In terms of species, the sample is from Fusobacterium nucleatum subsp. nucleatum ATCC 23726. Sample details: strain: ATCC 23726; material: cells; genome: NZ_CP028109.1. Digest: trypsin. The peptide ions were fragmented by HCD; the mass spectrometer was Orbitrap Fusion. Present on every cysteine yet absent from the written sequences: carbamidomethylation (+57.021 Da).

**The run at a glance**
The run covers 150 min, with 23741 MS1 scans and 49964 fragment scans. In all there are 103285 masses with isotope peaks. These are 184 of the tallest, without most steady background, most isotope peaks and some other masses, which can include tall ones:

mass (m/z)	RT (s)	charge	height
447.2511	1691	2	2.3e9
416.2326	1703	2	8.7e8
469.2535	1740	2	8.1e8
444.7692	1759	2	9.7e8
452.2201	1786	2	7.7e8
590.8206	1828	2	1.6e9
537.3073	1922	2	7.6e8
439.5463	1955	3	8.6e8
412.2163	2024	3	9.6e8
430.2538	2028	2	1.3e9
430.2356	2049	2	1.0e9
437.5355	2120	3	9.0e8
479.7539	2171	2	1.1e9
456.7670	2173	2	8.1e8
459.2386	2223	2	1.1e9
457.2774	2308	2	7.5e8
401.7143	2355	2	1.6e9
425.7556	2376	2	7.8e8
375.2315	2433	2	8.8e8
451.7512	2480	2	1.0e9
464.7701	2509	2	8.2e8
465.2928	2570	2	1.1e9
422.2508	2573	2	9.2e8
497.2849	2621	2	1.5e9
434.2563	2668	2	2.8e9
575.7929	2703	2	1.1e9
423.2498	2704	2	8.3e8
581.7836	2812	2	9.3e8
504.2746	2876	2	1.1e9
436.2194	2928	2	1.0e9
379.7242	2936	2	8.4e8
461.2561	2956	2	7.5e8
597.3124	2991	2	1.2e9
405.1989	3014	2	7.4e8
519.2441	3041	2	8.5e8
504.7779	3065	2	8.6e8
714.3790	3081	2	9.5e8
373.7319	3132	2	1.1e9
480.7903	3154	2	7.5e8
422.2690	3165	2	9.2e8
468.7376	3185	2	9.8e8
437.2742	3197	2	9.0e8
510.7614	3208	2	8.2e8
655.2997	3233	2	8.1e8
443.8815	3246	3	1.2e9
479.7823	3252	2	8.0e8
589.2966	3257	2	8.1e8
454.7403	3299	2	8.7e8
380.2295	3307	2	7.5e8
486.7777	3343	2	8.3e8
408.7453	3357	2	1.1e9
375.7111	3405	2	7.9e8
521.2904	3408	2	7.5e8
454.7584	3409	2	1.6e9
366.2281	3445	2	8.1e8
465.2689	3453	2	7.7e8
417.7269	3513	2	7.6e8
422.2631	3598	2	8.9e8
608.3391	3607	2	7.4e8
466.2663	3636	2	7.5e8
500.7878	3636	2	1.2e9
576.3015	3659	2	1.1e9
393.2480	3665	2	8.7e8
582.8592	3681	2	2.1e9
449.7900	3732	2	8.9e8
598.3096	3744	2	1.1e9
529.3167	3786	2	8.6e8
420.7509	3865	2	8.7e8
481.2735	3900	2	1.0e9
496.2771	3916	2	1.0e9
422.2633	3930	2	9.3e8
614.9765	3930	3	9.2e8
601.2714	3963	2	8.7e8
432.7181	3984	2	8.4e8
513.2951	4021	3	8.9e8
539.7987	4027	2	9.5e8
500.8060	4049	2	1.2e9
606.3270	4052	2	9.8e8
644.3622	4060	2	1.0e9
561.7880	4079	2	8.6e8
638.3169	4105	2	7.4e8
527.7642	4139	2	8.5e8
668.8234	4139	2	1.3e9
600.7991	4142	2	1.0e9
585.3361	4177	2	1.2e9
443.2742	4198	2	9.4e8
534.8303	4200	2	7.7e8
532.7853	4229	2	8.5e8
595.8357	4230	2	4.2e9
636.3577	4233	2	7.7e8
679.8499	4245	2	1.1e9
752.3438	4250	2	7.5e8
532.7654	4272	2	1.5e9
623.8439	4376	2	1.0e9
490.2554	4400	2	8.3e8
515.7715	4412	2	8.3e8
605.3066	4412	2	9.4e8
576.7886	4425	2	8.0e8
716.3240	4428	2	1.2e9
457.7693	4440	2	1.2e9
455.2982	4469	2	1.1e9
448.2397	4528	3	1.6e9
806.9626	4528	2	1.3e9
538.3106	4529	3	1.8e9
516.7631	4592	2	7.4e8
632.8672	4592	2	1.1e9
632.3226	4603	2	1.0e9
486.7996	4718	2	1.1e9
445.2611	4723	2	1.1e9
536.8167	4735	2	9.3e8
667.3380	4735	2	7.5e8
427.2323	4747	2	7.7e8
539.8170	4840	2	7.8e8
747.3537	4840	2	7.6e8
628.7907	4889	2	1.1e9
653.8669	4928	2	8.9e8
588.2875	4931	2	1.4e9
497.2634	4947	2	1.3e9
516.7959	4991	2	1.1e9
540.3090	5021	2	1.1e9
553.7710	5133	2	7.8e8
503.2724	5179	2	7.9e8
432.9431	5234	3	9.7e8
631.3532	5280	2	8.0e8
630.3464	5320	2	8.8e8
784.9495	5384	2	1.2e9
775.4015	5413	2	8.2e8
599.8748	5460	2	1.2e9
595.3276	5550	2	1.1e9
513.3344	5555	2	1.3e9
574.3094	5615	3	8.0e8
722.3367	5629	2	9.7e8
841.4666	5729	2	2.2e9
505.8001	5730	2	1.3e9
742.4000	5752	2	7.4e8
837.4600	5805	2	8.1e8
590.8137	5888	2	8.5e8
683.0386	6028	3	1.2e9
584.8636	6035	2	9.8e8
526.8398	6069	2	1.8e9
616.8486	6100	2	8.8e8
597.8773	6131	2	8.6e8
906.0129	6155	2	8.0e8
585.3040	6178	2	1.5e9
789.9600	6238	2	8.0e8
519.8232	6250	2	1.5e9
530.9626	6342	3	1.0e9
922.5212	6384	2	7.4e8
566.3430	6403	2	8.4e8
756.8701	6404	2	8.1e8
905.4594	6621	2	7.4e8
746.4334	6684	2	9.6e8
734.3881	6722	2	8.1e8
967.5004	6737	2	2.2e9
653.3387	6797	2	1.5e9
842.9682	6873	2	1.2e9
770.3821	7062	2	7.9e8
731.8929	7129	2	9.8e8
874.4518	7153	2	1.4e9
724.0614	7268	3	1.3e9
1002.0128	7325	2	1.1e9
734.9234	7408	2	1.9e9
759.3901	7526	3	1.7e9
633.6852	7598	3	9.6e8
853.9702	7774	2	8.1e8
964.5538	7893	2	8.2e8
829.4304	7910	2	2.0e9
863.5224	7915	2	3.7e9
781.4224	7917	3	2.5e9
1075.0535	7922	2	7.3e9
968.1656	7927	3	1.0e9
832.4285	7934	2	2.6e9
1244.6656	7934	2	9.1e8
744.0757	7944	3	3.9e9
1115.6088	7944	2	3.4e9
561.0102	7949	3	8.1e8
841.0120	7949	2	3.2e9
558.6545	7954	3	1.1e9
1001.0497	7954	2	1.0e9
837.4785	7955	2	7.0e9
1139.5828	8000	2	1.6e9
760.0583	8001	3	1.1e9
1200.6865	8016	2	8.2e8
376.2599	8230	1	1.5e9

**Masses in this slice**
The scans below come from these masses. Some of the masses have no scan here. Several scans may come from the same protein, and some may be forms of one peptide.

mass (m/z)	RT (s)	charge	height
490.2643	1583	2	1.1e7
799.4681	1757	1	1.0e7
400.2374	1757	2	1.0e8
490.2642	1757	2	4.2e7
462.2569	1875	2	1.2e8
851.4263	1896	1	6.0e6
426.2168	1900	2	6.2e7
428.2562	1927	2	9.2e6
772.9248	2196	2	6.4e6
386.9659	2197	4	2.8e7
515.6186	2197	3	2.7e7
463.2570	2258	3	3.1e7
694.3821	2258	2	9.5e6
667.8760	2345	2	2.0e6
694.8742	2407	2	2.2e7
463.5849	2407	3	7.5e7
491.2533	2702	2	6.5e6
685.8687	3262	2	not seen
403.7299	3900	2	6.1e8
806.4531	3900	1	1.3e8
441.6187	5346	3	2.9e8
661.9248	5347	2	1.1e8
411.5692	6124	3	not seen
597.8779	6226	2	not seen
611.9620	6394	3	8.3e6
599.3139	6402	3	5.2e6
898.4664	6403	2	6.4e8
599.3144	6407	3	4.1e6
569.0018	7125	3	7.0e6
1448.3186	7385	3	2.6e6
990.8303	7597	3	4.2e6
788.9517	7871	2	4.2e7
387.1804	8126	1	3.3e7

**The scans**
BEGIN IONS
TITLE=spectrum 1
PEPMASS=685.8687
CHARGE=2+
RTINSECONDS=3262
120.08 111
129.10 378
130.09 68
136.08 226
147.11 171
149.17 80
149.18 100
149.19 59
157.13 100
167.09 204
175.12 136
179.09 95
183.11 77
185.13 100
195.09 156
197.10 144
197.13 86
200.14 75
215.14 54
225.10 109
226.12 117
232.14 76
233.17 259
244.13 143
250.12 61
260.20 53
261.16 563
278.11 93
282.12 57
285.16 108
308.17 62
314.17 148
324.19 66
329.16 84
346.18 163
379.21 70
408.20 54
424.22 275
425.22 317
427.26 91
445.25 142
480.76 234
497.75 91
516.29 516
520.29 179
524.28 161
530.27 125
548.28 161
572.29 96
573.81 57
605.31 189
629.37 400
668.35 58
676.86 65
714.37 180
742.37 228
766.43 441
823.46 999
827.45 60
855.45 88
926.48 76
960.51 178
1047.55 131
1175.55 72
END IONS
Shortlist:
- [Gln->pyro-Glu]-QIVSHGHIAVNGR	very high
Protein: Small ribosomal subunit protein uS4 (rpsD, Q8RE43)
Labelled peaks: internal IA-CO at 157.13, internal HG-CO at 167.09, y1 at 175.12, internal IA at 185.13, internal HG at 195.09, internal SH-CO at 197.10, a2 at 197.13, internal SH at 225.10, y2 at 232.14, internal SHG at 282.12, internal AVN at 285.16, internal GHI at 308.17, b3 at 324.19, y3-NH3 at 329.16, y3 at 346.18, internal GHIA at 379.21, y4 at 445.25, y9(2+) at 480.76, y5 at 516.29, a5 at 520.29, y10(2+) at 524.28, b5-H2O at 530.27, b5 at 548.28, y11(2+) at 573.81, b6 at 605.31, y6 at 629.37, parent-H2O(2+) at 676.86, a7 at 714.37, b7 at 742.37, y7 at 766.43, y8 at 823.46, a8 at 827.45, b8 at 855.45, b9 at 926.48, y9 at 960.51, y10 at 1047.55

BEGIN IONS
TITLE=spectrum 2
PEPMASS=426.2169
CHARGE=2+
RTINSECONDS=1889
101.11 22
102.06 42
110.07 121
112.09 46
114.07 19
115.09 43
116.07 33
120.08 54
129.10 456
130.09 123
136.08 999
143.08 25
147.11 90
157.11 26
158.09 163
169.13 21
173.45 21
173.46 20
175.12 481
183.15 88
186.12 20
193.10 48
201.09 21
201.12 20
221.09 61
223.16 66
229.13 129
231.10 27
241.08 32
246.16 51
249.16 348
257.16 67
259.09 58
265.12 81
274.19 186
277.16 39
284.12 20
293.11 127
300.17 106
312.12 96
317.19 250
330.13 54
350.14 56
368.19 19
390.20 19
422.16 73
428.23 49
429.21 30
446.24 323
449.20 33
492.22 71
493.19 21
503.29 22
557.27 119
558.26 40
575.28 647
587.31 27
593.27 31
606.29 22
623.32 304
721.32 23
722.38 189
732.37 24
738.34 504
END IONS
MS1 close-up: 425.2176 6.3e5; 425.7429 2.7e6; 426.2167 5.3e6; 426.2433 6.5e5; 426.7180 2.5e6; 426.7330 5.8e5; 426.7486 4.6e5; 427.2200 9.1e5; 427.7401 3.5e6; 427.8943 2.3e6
Shortlist:
- IYEEAAR	very high
Protein: Small ribosomal subunit protein uS4 (rpsD, Q8RE43)
Labelled peaks: imm(E) at 102.06, imm(R-NH3) at 112.09, internal AA-CO at 115.09, imm(Y) at 136.08, internal AA at 143.08, y1-H2O at 157.11, y1-NH3 at 158.09, y1 at 175.12, internal EA at 201.09, y2-NH3 at 229.13, internal EE-CO at 231.10, internal EE-H2O at 241.08, y2 at 246.16, a2 at 249.16, internal EE at 259.09, internal YE-CO at 265.12, b2 at 277.16, internal YE at 293.11, y3-NH3 at 300.17, internal EEA-H2O at 312.12, y3 at 317.19, internal EEA at 330.13, internal YEE at 422.16, y4-H2O at 428.23, y4-NH3 at 429.21, y4 at 446.24, internal YEEA at 493.19, y5-H2O at 557.27, y5-NH3 at 558.26, y5 at 575.28, y6-NH3 at 721.32, y6 at 738.34

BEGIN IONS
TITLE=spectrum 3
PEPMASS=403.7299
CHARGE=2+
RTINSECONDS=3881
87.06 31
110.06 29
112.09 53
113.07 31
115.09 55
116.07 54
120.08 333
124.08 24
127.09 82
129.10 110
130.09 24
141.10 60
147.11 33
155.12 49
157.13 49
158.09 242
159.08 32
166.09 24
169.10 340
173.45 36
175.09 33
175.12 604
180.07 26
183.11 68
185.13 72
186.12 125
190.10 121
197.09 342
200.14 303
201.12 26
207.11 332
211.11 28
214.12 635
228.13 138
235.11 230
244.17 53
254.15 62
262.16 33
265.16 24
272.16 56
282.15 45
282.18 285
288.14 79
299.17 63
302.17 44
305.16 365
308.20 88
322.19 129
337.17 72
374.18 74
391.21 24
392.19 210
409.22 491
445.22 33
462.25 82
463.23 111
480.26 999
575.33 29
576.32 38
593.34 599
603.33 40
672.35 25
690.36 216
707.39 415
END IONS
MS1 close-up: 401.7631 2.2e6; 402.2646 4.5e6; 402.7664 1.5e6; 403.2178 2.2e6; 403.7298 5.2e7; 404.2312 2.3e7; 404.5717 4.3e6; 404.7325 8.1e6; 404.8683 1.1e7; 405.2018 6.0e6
Shortlist:
- VNIASFR	very high
Protein: Small ribosomal subunit protein uS4 (rpsD, Q8RE43)
Labelled peaks: imm(N) at 87.06, imm(R-NH3) at 112.09, imm(F) at 120.08, internal IA-CO at 157.13, y1-NH3 at 158.09, internal AS at 159.08, y1 at 175.12, internal IA at 185.13, a2 at 186.12, b2-NH3 at 197.09, internal NI-CO at 200.14, internal SF-CO at 207.11, b2 at 214.12, internal NI at 228.13, internal SF at 235.11, internal IAS-H2O at 254.15, internal IAS at 272.16, internal NIA at 299.17, y2-NH3 at 305.16, y2 at 322.19, y3-H2O at 391.21, y3-NH3 at 392.19, y3 at 409.22, y4-H2O at 462.25, y4-NH3 at 463.23, y4 at 480.26, y5-H2O at 575.33, y5-NH3 at 576.32, y5 at 593.34, y6-NH3 at 690.36, y6 at 707.39

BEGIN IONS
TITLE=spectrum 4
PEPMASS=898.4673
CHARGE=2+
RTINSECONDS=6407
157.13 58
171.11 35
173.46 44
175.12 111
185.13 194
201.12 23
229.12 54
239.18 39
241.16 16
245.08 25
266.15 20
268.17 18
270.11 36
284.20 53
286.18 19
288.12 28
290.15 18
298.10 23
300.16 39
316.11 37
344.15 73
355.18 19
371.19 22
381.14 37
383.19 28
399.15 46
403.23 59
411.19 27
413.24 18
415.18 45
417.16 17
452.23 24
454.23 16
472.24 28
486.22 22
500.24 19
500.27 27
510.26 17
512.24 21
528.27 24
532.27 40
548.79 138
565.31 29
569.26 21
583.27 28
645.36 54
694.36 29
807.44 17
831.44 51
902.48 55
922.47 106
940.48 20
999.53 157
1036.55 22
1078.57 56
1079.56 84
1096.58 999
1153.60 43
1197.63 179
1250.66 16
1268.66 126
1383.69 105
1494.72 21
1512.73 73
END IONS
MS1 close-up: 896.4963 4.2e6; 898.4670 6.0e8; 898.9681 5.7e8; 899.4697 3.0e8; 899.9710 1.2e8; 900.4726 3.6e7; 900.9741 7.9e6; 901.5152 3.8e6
Shortlist:
- LAVEDATPPAWLELDR	very high
Protein: Small ribosomal subunit protein uS4 (rpsD, Q8RE43)
Labelled peaks: a2 at 157.13, internal AV at 171.11, y1 at 175.12, b2 at 185.13, internal VE-CO at 201.12, internal VE at 229.12, internal ED at 245.08, internal PPA at 266.15, internal DAT-H2O at 270.11, b3 at 284.20, internal DAT at 288.12, y2 at 290.15, internal EDA-H2O at 298.10, internal AVE at 300.16, internal EDA at 316.11, internal VED at 344.15, internal PAW at 355.18, y3 at 403.23, b4 at 413.24, internal AVED at 415.18, internal EDAT at 417.16, internal PPAW at 452.23, y8(2+) at 500.27, b5-H2O at 510.26, b5 at 528.27, y4 at 532.27, y9(2+) at 548.79, internal PPAWL at 565.31, y5 at 645.36, internal PPAWLE at 694.36, y6 at 831.44, y7 at 902.48, y8 at 999.53, y9-H2O at 1078.57, y9-NH3 at 1079.56, y9 at 1096.58, y10 at 1197.63, y11-H2O at 1250.66, y11 at 1268.66, y12 at 1383.69, y13-H2O at 1494.72, y13 at 1512.73

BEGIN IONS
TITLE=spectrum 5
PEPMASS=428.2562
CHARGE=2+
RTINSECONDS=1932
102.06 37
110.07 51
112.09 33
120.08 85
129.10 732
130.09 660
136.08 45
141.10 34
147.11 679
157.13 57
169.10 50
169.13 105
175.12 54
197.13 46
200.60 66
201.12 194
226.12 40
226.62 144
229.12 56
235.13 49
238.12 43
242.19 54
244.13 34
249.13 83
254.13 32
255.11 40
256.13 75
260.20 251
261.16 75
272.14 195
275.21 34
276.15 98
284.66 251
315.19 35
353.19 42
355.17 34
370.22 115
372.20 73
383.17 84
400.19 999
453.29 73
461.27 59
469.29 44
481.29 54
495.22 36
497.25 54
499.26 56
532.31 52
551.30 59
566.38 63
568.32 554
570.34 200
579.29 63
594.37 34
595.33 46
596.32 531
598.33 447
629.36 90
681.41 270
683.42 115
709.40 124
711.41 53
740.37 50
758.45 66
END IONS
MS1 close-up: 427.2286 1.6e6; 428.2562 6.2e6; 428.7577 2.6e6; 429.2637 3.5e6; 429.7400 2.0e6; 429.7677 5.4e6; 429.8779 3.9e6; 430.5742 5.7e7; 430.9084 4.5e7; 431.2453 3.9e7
Shortlist:
- N[Deamidated]RQPVLK	very high
Protein: Small ribosomal subunit protein uS4 (rpsD, Q8RE43)
Labelled peaks: imm(R-NH3) at 112.09, y1-H2O at 129.10, y1-NH3 at 130.09, y1 at 147.11, internal PV-CO at 169.13, internal PV at 197.13, internal QP at 226.12, y2-H2O at 242.19, b4(2+) at 249.13, b2-H2O at 254.13, b2-NH3 at 255.11, y2 at 260.20, b2 at 272.14, a3 at 372.20, b3-NH3 at 383.17, b3 at 400.19, internal RQPV at 481.29, b4 at 497.25, a5 at 568.32, b5-NH3 at 579.29, b5 at 596.32, a6 at 681.41, b6 at 709.40

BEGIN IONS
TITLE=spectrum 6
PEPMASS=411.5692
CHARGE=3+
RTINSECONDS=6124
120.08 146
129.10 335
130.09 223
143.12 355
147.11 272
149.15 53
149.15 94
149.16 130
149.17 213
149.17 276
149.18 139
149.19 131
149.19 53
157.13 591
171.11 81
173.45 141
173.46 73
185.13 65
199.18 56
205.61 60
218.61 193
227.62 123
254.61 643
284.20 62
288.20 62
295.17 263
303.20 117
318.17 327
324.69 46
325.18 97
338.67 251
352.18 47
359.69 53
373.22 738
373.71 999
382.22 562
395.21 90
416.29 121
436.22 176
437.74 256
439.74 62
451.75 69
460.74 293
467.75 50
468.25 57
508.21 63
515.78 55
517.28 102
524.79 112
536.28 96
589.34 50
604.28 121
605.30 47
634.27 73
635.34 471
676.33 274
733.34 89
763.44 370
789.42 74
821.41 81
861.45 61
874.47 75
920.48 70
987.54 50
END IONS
Shortlist:
- ALGIDPVILGVK with a calcium ion in place of two protons (+37.947 Da); the site is not settled	moderate
Protein: Small ribosomal subunit protein uS4 (rpsD, Q8RE43), if the peptide is right
Labelled peaks: y1-H2O at 129.10, y1-NH3 at 130.09, y1 at 147.11, a2 at 157.13, b2 at 185.13, y3 at 303.20, y4 at 416.29, y8(2+) at 439.74, b5 at 508.21, y10-H2O(2+) at 515.78, y10(2+) at 524.79

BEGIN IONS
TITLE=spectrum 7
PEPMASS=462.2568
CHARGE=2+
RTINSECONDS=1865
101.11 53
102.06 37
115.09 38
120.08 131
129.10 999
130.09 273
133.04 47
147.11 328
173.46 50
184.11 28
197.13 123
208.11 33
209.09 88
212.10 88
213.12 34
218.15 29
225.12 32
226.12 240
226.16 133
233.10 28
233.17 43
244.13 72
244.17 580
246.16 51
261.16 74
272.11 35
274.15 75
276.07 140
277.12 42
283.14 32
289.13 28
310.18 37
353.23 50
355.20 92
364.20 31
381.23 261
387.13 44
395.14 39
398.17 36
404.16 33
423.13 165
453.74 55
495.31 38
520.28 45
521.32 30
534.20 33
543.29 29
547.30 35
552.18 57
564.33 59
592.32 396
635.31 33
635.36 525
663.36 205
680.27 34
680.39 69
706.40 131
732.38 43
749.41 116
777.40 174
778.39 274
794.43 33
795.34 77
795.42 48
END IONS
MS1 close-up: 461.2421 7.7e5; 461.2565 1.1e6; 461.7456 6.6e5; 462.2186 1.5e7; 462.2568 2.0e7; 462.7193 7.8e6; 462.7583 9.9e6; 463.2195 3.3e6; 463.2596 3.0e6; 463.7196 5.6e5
Shortlist:
- [Gln->pyro-Glu]-QIRPNANK	very high
Protein: Small ribosomal subunit protein uS4 (rpsD, Q8RE43)
Labelled peaks: imm(K) at 101.11, y1-H2O at 129.10, y1-NH3 at 130.09, y1 at 147.11, a2 at 197.13, b2 at 225.12, y2-NH3 at 244.13, y2 at 261.16, internal PNA at 283.14, a3 at 353.23, b3-NH3 at 364.20, b3 at 381.23, parent-NH3(2+) at 453.74, y5 at 543.29, a5 at 564.33, b5 at 592.32, a6 at 635.36, b6 at 663.36, a7 at 749.41, b7 at 777.40
Likely co-fragmented peptide: KCDFEPK, charge 2, m/z 462.22; its peaks: y2 at 244.17, b2 at 289.13, b3 at 404.16, y4 at 520.28, y5 at 635.31, b5 at 680.27, y6 at 795.34

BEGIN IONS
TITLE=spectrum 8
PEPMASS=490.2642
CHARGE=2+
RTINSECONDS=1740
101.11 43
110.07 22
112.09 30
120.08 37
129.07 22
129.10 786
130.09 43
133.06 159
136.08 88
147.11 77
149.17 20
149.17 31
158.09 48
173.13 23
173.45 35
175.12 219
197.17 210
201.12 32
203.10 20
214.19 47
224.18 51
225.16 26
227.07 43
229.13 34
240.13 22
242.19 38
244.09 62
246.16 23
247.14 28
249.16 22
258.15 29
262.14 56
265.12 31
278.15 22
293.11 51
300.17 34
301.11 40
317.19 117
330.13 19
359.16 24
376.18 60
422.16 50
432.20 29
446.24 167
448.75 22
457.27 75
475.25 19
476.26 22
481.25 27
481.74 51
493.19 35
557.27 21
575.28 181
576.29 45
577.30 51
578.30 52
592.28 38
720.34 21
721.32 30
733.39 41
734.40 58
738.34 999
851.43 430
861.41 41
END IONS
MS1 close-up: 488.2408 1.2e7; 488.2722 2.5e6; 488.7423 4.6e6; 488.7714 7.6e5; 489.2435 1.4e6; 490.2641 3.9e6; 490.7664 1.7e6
Against scan 2, this peptide measures about 128.09 Da heavier. Shared peaks include that scan's y1, y2, y3, y4, y5 and y6.
Shortlist:
- KIYEEAAR	very high
Protein: Small ribosomal subunit protein uS4 (rpsD, Q8RE43)
Labelled peaks: a1 at 101.11, imm(R-NH3) at 112.09, imm(Y) at 136.08, y1-NH3 at 158.09, y1 at 175.12, a2 at 214.19, b2-H2O at 224.18, b2-NH3 at 225.16, y2-NH3 at 229.13, b2 at 242.19, y2 at 246.16, internal YE-CO at 265.12, internal YE at 293.11, y3-NH3 at 300.17, y3 at 317.19, internal EEA at 330.13, internal YEE at 422.16, y4 at 446.24, internal YEEA at 493.19, y5-H2O at 557.27, y5 at 575.28, y6-H2O at 720.34, y6-NH3 at 721.32, y6 at 738.34, y7 at 851.43

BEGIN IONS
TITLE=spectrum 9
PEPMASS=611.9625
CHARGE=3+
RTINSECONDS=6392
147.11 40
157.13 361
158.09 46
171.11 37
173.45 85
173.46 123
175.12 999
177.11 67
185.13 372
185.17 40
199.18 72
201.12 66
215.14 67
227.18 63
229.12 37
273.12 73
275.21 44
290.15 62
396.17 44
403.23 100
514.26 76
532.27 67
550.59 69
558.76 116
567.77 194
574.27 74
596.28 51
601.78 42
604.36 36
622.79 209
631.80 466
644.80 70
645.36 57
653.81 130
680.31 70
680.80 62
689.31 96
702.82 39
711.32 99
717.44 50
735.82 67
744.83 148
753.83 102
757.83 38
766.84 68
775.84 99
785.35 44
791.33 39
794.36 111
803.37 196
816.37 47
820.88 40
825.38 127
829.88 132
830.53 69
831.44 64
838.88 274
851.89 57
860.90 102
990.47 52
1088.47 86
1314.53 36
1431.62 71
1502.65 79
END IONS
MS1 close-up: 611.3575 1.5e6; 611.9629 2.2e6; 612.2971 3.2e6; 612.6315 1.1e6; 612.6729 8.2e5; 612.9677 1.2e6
Shortlist: no confident match

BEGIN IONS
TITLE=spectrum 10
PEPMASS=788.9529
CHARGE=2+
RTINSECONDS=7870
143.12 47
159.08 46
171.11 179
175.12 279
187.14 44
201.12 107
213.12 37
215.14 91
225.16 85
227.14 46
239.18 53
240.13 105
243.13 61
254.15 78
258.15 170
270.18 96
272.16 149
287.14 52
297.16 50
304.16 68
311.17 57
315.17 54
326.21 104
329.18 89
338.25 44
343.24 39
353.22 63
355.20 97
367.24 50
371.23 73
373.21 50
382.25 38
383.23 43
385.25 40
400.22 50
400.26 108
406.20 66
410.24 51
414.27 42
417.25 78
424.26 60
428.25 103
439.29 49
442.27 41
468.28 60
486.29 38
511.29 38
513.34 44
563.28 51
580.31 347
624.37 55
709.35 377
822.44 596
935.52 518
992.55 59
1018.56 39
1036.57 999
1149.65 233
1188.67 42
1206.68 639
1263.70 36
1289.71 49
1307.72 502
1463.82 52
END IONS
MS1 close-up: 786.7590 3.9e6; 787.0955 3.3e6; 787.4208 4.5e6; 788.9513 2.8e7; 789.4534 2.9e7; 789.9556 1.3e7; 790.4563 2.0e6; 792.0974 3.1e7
Shortlist:
- LGVTGLTLIEYLER	very high
Protein: Small ribosomal subunit protein uS4 (rpsD, Q8RE43)
Labelled peaks: a2 at 143.12, internal TG at 159.08, b2 at 171.11, y1 at 175.12, internal LT-CO at 187.14, internal VT at 201.12, internal LT at 215.14, internal GVT-H2O at 240.13, internal IE at 243.13, internal TGL-H2O at 254.15, internal GVT at 258.15, b3 at 270.18, internal TGL at 272.16, y2-NH3 at 287.14, y2 at 304.16, internal GVTG at 315.17, a4 at 343.24, b4-H2O at 353.22, b4 at 371.23, internal TGLT at 373.21, internal GLTL at 385.25, y3-NH3 at 400.22, a5 at 400.26, internal IEY at 406.20, b5-H2O at 410.24, y3 at 417.25, b5 at 428.25, y4-NH3 at 563.28, y4 at 580.31, b7-H2O at 624.37, y5 at 709.35, y6 at 822.44, y7 at 935.52, y8-H2O at 1018.56, y8 at 1036.57, y9 at 1149.65, y10-H2O at 1188.67, y10 at 1206.68, y11-H2O at 1289.71, y11 at 1307.72, y13 at 1463.82

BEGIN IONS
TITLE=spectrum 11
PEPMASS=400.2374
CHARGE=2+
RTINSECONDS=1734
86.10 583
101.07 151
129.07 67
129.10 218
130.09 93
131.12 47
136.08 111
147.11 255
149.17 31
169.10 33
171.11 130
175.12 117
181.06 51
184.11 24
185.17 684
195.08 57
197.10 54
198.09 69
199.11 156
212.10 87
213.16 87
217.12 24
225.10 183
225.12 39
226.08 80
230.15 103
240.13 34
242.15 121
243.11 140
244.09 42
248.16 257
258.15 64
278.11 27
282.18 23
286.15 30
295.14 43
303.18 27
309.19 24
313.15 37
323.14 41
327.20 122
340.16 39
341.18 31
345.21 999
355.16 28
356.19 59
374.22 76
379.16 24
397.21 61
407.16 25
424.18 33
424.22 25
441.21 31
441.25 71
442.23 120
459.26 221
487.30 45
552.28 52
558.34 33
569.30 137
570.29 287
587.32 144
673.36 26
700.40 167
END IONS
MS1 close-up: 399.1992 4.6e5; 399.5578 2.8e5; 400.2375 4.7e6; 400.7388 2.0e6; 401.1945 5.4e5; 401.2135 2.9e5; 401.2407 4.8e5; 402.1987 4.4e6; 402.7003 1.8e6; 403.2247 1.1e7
Shortlist:
- VLQNPTK	very high
Protein: Small ribosomal subunit protein uS4 (rpsD, Q8RE43)
Labelled peaks: imm(L/I) at 86.10, imm(Q) at 101.07, y1-H2O at 129.10, y1-NH3 at 130.09, y1 at 147.11, internal PT-CO at 171.11, internal NP-CO at 184.11, a2 at 185.17, internal PT at 199.11, internal NP at 212.10, b2 at 213.16, y2-H2O at 230.15, internal LQ at 242.15, internal QN at 243.11, y2 at 248.16, internal NPT-H2O at 295.14, internal NPT at 313.15, y3-H2O at 327.20, internal QNP at 340.16, y3 at 345.21, internal LQN at 356.19, internal QNPT at 441.21, y4-H2O at 441.25, y4-NH3 at 442.23, y4 at 459.26, y5-H2O at 569.30, y5-NH3 at 570.29, y5 at 587.32, y6 at 700.40

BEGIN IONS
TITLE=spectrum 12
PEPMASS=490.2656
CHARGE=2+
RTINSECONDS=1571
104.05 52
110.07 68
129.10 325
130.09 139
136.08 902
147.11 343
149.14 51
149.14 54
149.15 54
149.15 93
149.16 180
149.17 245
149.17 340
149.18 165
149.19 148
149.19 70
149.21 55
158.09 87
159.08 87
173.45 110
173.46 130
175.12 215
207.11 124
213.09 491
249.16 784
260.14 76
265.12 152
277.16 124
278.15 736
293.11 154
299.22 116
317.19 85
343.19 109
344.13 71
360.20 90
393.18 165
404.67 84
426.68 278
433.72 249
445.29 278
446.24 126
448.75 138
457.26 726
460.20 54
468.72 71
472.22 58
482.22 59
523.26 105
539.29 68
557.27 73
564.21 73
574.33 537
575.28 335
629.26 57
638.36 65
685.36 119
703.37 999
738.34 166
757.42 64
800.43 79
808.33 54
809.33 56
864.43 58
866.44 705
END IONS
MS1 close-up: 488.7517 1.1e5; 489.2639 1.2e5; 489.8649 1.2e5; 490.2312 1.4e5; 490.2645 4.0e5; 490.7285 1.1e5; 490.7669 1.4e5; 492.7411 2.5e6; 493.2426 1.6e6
Against scan 2, the neutral mass is about 128.10 Da heavier. The peaks in common include that scan's b2. Shifted by that mass: that scan's y3 to 445.29 (y4 here), y4 to 574.33 (y5 here), y5 to 703.37 (y6 here), y6 to 866.44 (y7 here).
Shortlist:
- IYEEAARK	very high
Protein: Small ribosomal subunit protein uS4 (rpsD, Q8RE43)
Labelled peaks: y1-H2O at 129.10, y1-NH3 at 130.09, imm(Y) at 136.08, y1 at 147.11, a2 at 249.16, internal YE-CO at 265.12, b2 at 277.16, internal YE at 293.11, y6-H2O(2+) at 343.19, y7(2+) at 433.72, y4 at 445.29, y5 at 574.33, y6-H2O at 685.36, y6 at 703.37, y7 at 866.44

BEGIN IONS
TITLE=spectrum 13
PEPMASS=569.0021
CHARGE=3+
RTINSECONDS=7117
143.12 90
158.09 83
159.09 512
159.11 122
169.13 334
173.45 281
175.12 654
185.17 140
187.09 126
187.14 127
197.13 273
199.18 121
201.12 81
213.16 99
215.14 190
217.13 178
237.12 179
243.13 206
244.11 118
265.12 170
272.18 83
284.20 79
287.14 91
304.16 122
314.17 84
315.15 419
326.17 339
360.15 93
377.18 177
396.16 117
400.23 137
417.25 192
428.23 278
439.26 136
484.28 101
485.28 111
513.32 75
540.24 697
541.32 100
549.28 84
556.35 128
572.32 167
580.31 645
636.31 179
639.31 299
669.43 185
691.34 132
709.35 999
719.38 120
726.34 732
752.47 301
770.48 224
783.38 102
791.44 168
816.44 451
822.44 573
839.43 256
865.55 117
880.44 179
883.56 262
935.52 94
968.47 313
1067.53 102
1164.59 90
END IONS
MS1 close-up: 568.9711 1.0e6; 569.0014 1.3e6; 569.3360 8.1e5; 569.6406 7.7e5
Against scan 10, this peptide measures about 128.09 Da heavier. Shared peaks include that scan's y1, y2, y3, y4, y5, y6 and y7. Shifted by that mass: scan 10's b5 to 556.35 (b6 here).
Shortlist:
- KLGVTGLTLIEYLER	very high
Protein: Small ribosomal subunit protein uS4 (rpsD, Q8RE43)
Labelled peaks: y1-NH3 at 158.09, y1 at 175.12, y2-NH3 at 287.14, y2 at 304.16, y3 at 417.25, b6 at 556.35, y4 at 580.31, b7 at 669.43, y5-H2O at 691.34, y5 at 709.35, b8-H2O at 752.47, b8 at 770.48, y6 at 822.44, b9-H2O at 865.55, b9 at 883.56, y7 at 935.52
Likely co-fragmented peptide: AGWIIPVEISVYSDR, charge 3, m/z 568.97; its peaks: b3 at 315.15, y3 at 377.18, b4 at 428.23, y4 at 540.24, b5 at 541.32, y5 at 639.31, y6 at 726.34, y7 at 839.43, y8 at 968.47, y9 at 1067.53, y10 at 1164.59

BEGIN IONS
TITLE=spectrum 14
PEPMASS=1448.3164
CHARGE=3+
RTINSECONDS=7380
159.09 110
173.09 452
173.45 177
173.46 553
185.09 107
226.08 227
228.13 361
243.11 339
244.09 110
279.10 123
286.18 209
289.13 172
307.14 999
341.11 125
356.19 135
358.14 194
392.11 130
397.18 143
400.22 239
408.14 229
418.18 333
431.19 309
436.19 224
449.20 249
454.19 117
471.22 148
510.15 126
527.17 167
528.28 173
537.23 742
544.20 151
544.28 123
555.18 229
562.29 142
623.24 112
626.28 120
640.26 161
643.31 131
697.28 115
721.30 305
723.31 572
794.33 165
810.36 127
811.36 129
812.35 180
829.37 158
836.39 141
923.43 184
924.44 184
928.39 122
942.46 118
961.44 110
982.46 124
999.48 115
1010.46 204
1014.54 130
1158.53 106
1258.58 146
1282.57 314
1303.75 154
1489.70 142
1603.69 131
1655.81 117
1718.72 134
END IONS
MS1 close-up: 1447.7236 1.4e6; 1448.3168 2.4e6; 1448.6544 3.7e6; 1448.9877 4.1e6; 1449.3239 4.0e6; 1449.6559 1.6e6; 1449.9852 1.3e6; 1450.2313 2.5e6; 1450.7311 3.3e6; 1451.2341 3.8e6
Shortlist: no reliable match

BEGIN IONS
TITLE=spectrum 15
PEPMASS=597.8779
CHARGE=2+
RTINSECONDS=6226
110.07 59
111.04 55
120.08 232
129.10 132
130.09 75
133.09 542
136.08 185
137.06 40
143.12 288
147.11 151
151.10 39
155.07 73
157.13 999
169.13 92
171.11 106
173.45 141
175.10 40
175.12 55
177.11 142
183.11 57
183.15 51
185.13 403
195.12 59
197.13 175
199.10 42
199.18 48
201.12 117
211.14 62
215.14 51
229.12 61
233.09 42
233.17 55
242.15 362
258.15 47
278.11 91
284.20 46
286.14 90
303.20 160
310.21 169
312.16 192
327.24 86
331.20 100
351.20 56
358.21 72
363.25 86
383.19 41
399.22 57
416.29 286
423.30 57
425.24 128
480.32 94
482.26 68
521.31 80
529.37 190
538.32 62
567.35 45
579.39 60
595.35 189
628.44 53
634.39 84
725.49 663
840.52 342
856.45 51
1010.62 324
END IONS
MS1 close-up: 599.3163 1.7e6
Shortlist:
- ALGIDPVILGVK	very high
Protein: Small ribosomal subunit protein uS4 (rpsD, Q8RE43)
Labelled peaks: y1-H2O at 129.10, y1-NH3 at 130.09, internal LG-CO at 143.12, y1 at 147.11, a2 at 157.13, internal PV-CO at 169.13, internal LG at 171.11, b2 at 185.13, internal PV at 197.13, internal ID-CO at 201.12, internal ID at 229.12, b3 at 242.15, internal LGI at 284.20, internal GID at 286.14, y3 at 303.20, internal PVI at 310.21, internal DPV at 312.16, y7(2+) at 363.25, internal GIDP at 383.19, internal LGID at 399.22, y4 at 416.29, internal PVIL at 423.30, internal IDPV at 425.24, internal PVILG at 480.32, y5 at 529.37, internal PVILGV at 579.39, y6 at 628.44, y7 at 725.49, y8 at 840.52, y10 at 1010.62

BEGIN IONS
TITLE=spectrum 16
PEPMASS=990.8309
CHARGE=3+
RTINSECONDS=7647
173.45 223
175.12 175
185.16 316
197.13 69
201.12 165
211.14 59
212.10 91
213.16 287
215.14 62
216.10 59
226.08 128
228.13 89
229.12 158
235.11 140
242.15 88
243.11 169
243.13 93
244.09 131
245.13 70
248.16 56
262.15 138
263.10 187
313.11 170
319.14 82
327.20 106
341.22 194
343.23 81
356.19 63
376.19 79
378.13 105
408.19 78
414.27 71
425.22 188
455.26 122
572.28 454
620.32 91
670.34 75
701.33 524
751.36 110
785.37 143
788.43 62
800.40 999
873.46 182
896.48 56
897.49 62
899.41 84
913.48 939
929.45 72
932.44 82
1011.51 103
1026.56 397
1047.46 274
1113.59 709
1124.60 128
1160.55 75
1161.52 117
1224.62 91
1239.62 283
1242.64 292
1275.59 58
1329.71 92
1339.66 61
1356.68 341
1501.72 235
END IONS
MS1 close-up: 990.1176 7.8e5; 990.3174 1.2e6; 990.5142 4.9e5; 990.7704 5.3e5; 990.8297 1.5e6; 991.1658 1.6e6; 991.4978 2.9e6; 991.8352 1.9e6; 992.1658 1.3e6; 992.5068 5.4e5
Shortlist:
- VLQNPTKDDLDFDLNESLIVEFYSR	very high
Protein: Small ribosomal subunit protein uS4 (rpsD, Q8RE43)
Labelled peaks: y1 at 175.12, a2 at 185.16, internal SL at 201.12, internal NP at 212.10, b2 at 213.16, internal NE-CO at 216.10, internal NE-H2O at 226.08, internal LN at 228.13, internal DL at 229.12, internal DF-CO at 235.11, internal LQ at 242.15, internal QN at 243.11, internal NE at 244.09, y2-NH3 at 245.13, y2 at 262.15, internal DF at 263.10, internal PTK at 327.20, b3 at 341.22, internal LQN at 356.19, internal LDF at 376.19, internal DFD at 378.13, y3-NH3 at 408.19, y3 at 425.22, b4 at 455.26, y4 at 572.28, b11(2+) at 620.32, internal PTKDDL at 670.34, y5 at 701.33, b13(2+) at 751.36, y6 at 800.40, b8 at 896.48, y7 at 913.48, b16(2+) at 929.45, b9 at 1011.51, y8 at 1026.56, y9 at 1113.59, b10 at 1124.60, y10-H2O at 1224.62, b11 at 1239.62, y10 at 1242.64, y11-NH3 at 1339.66, y11 at 1356.68, b13 at 1501.72

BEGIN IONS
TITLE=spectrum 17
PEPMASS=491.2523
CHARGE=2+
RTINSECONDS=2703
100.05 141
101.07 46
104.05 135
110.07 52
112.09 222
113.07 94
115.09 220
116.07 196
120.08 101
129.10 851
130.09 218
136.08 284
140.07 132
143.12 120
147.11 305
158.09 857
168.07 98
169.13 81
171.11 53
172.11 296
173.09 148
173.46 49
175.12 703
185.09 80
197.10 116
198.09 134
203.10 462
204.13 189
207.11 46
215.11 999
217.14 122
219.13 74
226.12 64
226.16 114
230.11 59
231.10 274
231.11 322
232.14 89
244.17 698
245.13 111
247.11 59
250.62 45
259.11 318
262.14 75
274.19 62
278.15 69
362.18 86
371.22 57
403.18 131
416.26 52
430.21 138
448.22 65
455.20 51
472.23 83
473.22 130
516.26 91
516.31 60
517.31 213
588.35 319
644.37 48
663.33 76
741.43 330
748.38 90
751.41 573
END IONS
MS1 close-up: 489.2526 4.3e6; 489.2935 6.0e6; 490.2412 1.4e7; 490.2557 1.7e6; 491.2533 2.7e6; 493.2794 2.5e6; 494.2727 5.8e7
Shortlist:
- TEYATQLR	very high
Protein: Small ribosomal subunit protein uS4 (rpsD, Q8RE43)
Labelled peaks: imm(Q) at 101.07, imm(R-NH3) at 112.09, imm(Y) at 136.08, y1-NH3 at 158.09, y1 at 175.12, a2 at 203.10, b2 at 231.10, y3 at 416.26, y4 at 517.31, y5 at 588.35, y6 at 751.41

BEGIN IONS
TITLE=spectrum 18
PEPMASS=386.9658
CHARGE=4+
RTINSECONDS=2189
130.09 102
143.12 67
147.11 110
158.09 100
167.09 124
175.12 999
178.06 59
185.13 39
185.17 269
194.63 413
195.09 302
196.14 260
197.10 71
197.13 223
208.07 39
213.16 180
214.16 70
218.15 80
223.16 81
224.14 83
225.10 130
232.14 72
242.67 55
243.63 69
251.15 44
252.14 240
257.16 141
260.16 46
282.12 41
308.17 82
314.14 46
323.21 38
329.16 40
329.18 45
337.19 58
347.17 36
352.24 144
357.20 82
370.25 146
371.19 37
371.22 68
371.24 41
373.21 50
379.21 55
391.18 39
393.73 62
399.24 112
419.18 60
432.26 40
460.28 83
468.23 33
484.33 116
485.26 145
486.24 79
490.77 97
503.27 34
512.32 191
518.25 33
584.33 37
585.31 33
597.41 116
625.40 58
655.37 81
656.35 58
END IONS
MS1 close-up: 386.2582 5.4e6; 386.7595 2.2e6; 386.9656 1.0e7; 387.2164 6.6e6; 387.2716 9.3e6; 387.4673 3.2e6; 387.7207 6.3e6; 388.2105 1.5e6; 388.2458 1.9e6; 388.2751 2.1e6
Shortlist:
- QIVSHGHIAVN[Deamidated]GRR	very high
Protein: Small ribosomal subunit protein uS4 (rpsD, Q8RE43)
Labelled peaks: y3(3+) at 130.09, y1-NH3 at 158.09, y1 at 175.12, y3(2+) at 194.63, a2 at 214.16, b2-H2O at 224.14, y4-NH3(2+) at 243.63, y4(2+) at 252.14, internal SHG at 282.12, internal GHI at 308.17, b3-H2O at 323.21, internal N[Deamidated]GR at 329.16, y6(2+) at 337.19, b7-H2O(2+) at 371.19, y3-NH3 at 371.22, y10(3+) at 373.21, internal GHIA at 379.21, y7(2+) at 393.73, internal SHGH at 419.18, y4-H2O at 485.26, y4-NH3 at 486.24, y9(2+) at 490.77, y4 at 503.27, y5-NH3 at 585.31, y6-NH3 at 656.35

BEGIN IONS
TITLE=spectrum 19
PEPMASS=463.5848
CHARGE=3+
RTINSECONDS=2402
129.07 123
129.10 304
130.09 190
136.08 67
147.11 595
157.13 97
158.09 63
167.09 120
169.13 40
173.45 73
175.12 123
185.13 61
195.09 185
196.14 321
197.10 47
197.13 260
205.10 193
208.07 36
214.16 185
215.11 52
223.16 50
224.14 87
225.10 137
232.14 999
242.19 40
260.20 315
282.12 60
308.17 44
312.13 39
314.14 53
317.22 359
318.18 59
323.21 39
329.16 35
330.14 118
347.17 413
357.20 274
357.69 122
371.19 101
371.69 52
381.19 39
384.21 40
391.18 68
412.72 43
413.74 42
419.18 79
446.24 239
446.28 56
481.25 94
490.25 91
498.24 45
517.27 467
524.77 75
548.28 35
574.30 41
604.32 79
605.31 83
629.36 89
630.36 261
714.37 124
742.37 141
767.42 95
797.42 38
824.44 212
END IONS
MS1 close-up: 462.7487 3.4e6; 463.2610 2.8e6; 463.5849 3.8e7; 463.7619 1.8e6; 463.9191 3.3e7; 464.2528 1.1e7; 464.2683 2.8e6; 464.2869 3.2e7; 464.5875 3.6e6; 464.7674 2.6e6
Relative to scan 18, this peptide measures about 156.10 Da lighter. The peaks in common include that scan's y1. Moved by the same mass, divided by the ion's charge: that scan's y4 to 347.17 (y3 here), y9(2+) to 412.72 (y8(2+) here).
Shortlist:
- QIVSHGHIAVN[Deamidated]GR	very high
Protein: Small ribosomal subunit protein uS4 (rpsD, Q8RE43)
Labelled peaks: internal IA-CO at 157.13, y1-NH3 at 158.09, internal HG-CO at 167.09, y1 at 175.12, internal IA at 185.13, internal HG at 195.09, internal SH-CO at 197.10, a2 at 214.16, y2-NH3 at 215.11, b2-H2O at 224.14, internal SH at 225.10, y2 at 232.14, internal SHG at 282.12, internal GHI at 308.17, b3-H2O at 323.21, y3-H2O at 329.16, y3-NH3 at 330.14, y3 at 347.17, b7-H2O(2+) at 371.19, b7-NH3(2+) at 371.69, internal VSHG at 381.19, y7(2+) at 384.21, y8(2+) at 412.72, internal SHGH at 419.18, y4 at 446.24, y9(2+) at 481.25, y5 at 517.27, y10(2+) at 524.77, b5-NH3 at 548.28, y11(2+) at 574.30, b6-H2O at 604.32, b6-NH3 at 605.31, y6 at 630.36, b7-NH3 at 742.37, y7 at 767.42, y8 at 824.44

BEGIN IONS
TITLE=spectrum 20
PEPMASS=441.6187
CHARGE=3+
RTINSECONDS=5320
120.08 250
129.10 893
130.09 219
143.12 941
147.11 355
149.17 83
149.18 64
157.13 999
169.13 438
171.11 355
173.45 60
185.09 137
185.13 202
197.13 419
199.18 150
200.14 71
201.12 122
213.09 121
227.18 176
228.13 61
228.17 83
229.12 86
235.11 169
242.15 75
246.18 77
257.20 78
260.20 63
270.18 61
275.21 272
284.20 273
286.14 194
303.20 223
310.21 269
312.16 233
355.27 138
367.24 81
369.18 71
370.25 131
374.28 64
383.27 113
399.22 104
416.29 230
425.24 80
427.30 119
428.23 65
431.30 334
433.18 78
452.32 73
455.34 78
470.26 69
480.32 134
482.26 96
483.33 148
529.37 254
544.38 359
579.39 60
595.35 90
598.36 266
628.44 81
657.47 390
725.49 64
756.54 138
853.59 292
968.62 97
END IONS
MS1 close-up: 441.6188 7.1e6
Relative to scan 15, this peptide measures about 128.09 Da heavier. Shared peaks include scan 15's b2, b3 and y1. Moved by the same mass: scan 15's y3 to 431.30 (y4 here), y4 to 544.38 (y5 here), y5 to 657.47 (y6 here), y6 to 756.54 (y7 here), y7 to 853.59 (y8 here).
Shortlist:
- ALGIDPVILGVKK	very high
Protein: Small ribosomal subunit protein uS4 (rpsD, Q8RE43)
Labelled peaks: y1-H2O at 129.10, y1-NH3 at 130.09, y1 at 147.11, a2 at 157.13, b2 at 185.13, b3 at 242.15, y2-H2O at 257.20, internal LGV at 270.18, y2 at 275.21, internal LGI at 284.20, internal GID at 286.14, internal PVI at 310.21, internal DPV at 312.16, y3 at 374.28, internal VILG at 383.27, internal LGID at 399.22, internal IDPV at 425.24, y8(2+) at 427.30, y4 at 431.30, b5 at 470.26, internal PVILG at 480.32, y5 at 544.38, internal PVILGV at 579.39, y6 at 657.47, y7 at 756.54, y8 at 853.59, y9 at 968.62

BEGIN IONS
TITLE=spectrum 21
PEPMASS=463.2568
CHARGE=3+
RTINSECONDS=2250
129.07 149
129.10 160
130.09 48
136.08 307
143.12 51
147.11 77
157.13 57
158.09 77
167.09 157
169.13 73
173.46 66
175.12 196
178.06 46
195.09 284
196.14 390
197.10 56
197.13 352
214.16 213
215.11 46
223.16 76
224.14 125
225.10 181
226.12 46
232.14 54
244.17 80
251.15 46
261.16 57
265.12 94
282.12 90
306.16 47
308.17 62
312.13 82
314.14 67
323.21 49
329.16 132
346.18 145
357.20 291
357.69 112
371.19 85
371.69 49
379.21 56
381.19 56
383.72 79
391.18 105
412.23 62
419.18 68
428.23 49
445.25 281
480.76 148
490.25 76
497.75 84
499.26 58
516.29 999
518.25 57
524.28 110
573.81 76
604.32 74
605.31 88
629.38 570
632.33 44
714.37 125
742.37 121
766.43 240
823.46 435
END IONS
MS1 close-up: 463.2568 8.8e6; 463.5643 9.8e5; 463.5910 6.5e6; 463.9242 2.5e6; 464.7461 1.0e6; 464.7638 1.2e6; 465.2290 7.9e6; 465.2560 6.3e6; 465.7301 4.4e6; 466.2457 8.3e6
Compared with scan 19, this peptide measures about 0.98 Da lighter. Shared peaks include that scan's y1 and y2. Moved by the same mass: that scan's y3 to 346.18, y4 to 445.25, y5 to 516.29, y6 to 629.38, y7 to 766.43.
Shortlist:
- QIVSHGHIAVNGR	very high
Protein: Small ribosomal subunit protein uS4 (rpsD, Q8RE43)
Labelled peaks: y1-NH3 at 158.09, internal HG-CO at 167.09, y1 at 175.12, internal HG at 195.09, internal SH-CO at 197.10, a2 at 214.16, y2-NH3 at 215.11, internal HI-CO at 223.16, b2-H2O at 224.14, internal SH at 225.10, y2 at 232.14, internal HI at 251.15, internal SHG at 282.12, internal GHI at 308.17, b3-H2O at 323.21, y3-NH3 at 329.16, y3 at 346.18, b7-H2O(2+) at 371.19, b7-NH3(2+) at 371.69, internal GHIA at 379.21, internal VSHG at 381.19, y7(2+) at 383.72, y8(2+) at 412.23, internal SHGH at 419.18, y4-NH3 at 428.23, y4 at 445.25, y9(2+) at 480.76, y5-NH3 at 499.26, y5 at 516.29, y10(2+) at 524.28, y11(2+) at 573.81, b6-H2O at 604.32, b6-NH3 at 605.31, y6 at 629.38, b7-NH3 at 742.37, y7 at 766.43, y8 at 823.46

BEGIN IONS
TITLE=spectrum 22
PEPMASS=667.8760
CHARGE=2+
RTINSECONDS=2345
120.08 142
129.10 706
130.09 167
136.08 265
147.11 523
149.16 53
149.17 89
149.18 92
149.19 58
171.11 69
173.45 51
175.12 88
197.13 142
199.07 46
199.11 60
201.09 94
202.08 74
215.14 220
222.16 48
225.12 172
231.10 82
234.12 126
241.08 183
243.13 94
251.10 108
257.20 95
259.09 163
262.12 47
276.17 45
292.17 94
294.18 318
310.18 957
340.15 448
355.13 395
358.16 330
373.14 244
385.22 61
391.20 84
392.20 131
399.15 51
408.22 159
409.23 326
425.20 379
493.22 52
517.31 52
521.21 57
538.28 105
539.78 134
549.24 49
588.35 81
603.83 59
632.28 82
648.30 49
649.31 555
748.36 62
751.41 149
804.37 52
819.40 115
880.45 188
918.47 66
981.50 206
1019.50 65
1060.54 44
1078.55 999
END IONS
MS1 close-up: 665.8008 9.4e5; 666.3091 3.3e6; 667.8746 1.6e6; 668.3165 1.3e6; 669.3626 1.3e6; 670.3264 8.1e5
Relative to scan 17, the neutral mass is about 353.25 Da heavier. The peaks in common include that scan's y1, y4, y5 and y6.
Shortlist:
- KKPTEYATQLR	very high
Protein: Small ribosomal subunit protein uS4 (rpsD, Q8RE43)
Labelled peaks: imm(Y) at 136.08, y1 at 175.12, b2 at 257.20, y4 at 517.31, y9(2+) at 539.78, y5 at 588.35, y10(2+) at 603.83, y6 at 751.41, y7 at 880.45, y8 at 981.50, y9-H2O at 1060.54, y9 at 1078.55

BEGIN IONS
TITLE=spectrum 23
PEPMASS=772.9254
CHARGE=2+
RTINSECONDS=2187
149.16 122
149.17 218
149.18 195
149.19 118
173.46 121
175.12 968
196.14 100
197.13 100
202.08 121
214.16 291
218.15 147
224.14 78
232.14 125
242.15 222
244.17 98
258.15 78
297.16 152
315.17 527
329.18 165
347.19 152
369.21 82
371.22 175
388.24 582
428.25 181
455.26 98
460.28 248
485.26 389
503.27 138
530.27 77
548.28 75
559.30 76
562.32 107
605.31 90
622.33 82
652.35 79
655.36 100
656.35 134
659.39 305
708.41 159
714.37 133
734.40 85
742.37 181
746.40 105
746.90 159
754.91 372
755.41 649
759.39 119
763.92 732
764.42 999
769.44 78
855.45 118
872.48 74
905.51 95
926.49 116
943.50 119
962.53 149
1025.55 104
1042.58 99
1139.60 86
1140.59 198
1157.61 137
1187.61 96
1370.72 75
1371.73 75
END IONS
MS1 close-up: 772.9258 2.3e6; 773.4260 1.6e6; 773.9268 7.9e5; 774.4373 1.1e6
Relative to scan 19, this peptide measures about 156.10 Da heavier. Recurring here: that scan's y1. Moved by the same mass, divided by the ion's charge: that scan's y2 to 388.24 (y3 here), y3 to 503.27 (y4 here), y9(2+) to 559.30 (y10(2+) here), y11(2+) to 652.35 (y12(2+) here).
Shortlist:
- QIVSHGHIAVN[Deamidated]GRR	very high
Protein: Small ribosomal subunit protein uS4 (rpsD, Q8RE43)
Labelled peaks: y1 at 175.12, a2 at 214.16, b2-H2O at 224.14, b2 at 242.15, y3-NH3 at 371.22, y3 at 388.24, b4 at 428.25, y4-H2O at 485.26, y4 at 503.27, b5-NH3 at 548.28, y10(2+) at 559.30, b6-NH3 at 605.31, b6 at 622.33, y12(2+) at 652.35, y6-NH3 at 656.35, b7-NH3 at 742.37, b7 at 759.39, parent-H2O(2+) at 763.92, parent-NH3(2+) at 764.42, y7-NH3 at 769.44, b8-NH3 at 855.45, b8 at 872.48, b9-NH3 at 926.49, b10-NH3 at 1025.55, b10 at 1042.58, b11-H2O at 1139.60, b11-NH3 at 1140.59, b11 at 1157.61, y11-NH3 at 1187.61, b13 at 1370.72, b13 iso1 at 1371.73

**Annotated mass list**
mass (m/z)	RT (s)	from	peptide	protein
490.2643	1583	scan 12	IYEEAARK	rpsD
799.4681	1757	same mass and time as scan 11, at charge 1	VLQNPTK	rpsD
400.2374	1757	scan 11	VLQNPTK	rpsD
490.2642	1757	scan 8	KIYEEAAR	rpsD
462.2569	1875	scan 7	[Gln->pyro-Glu]-QIRPNANK	rpsD
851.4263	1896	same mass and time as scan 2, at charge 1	IYEEAAR	rpsD
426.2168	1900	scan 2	IYEEAAR	rpsD
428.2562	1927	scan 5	N[Deamidated]RQPVLK	rpsD
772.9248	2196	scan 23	QIVSHGHIAVN[Deamidated]GRR	rpsD
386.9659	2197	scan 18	QIVSHGHIAVN[Deamidated]GRR	rpsD
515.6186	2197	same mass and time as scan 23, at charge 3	QIVSHGHIAVN[Deamidated]GRR	rpsD
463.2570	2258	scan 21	QIVSHGHIAVNGR	rpsD
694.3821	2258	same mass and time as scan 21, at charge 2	QIVSHGHIAVNGR	rpsD
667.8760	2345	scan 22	KKPTEYATQLR	rpsD
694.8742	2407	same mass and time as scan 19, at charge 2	QIVSHGHIAVN[Deamidated]GR	rpsD
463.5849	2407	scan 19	QIVSHGHIAVN[Deamidated]GR	rpsD
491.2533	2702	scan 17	TEYATQLR	rpsD
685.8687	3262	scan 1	[Gln->pyro-Glu]-QIVSHGHIAVNGR	rpsD
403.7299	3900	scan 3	VNIASFR	rpsD
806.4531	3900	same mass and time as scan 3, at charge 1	VNIASFR	rpsD
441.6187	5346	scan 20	ALGIDPVILGVKK	rpsD
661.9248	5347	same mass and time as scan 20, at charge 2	ALGIDPVILGVKK	rpsD
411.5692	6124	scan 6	ALGIDPVILGVK plus a calcium ion in place of two protons (+37.947 Da), site not determined (uncertain)	rpsD, if the peptide is right
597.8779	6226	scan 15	ALGIDPVILGVK	rpsD
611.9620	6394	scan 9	not assigned	-
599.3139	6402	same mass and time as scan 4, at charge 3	LAVEDATPPAWLELDR	rpsD
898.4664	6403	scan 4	LAVEDATPPAWLELDR	rpsD
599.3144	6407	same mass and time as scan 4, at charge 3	LAVEDATPPAWLELDR	rpsD
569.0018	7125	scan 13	KLGVTGLTLIEYLER	rpsD
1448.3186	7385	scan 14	not assigned	-
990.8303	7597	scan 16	VLQNPTKDDLDFDLNESLIVEFYSR	rpsD
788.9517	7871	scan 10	LGVTGLTLIEYLER	rpsD
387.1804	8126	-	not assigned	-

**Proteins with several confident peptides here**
- Scans 1, 2, 3, 4, 5, 7, 8, 10, 11, 12, 13, 15, 16, 17, 18, 19, 20, 21, 22 and 23: 17 peptides of Small ribosomal subunit protein uS4 (rpsD, Q8RE43). These scans cover residues 4-10, 14-26, 31-48, 66-88, 108-128, 149-164 and 171-195 of its 195 residues. Scan 6 may belong here too.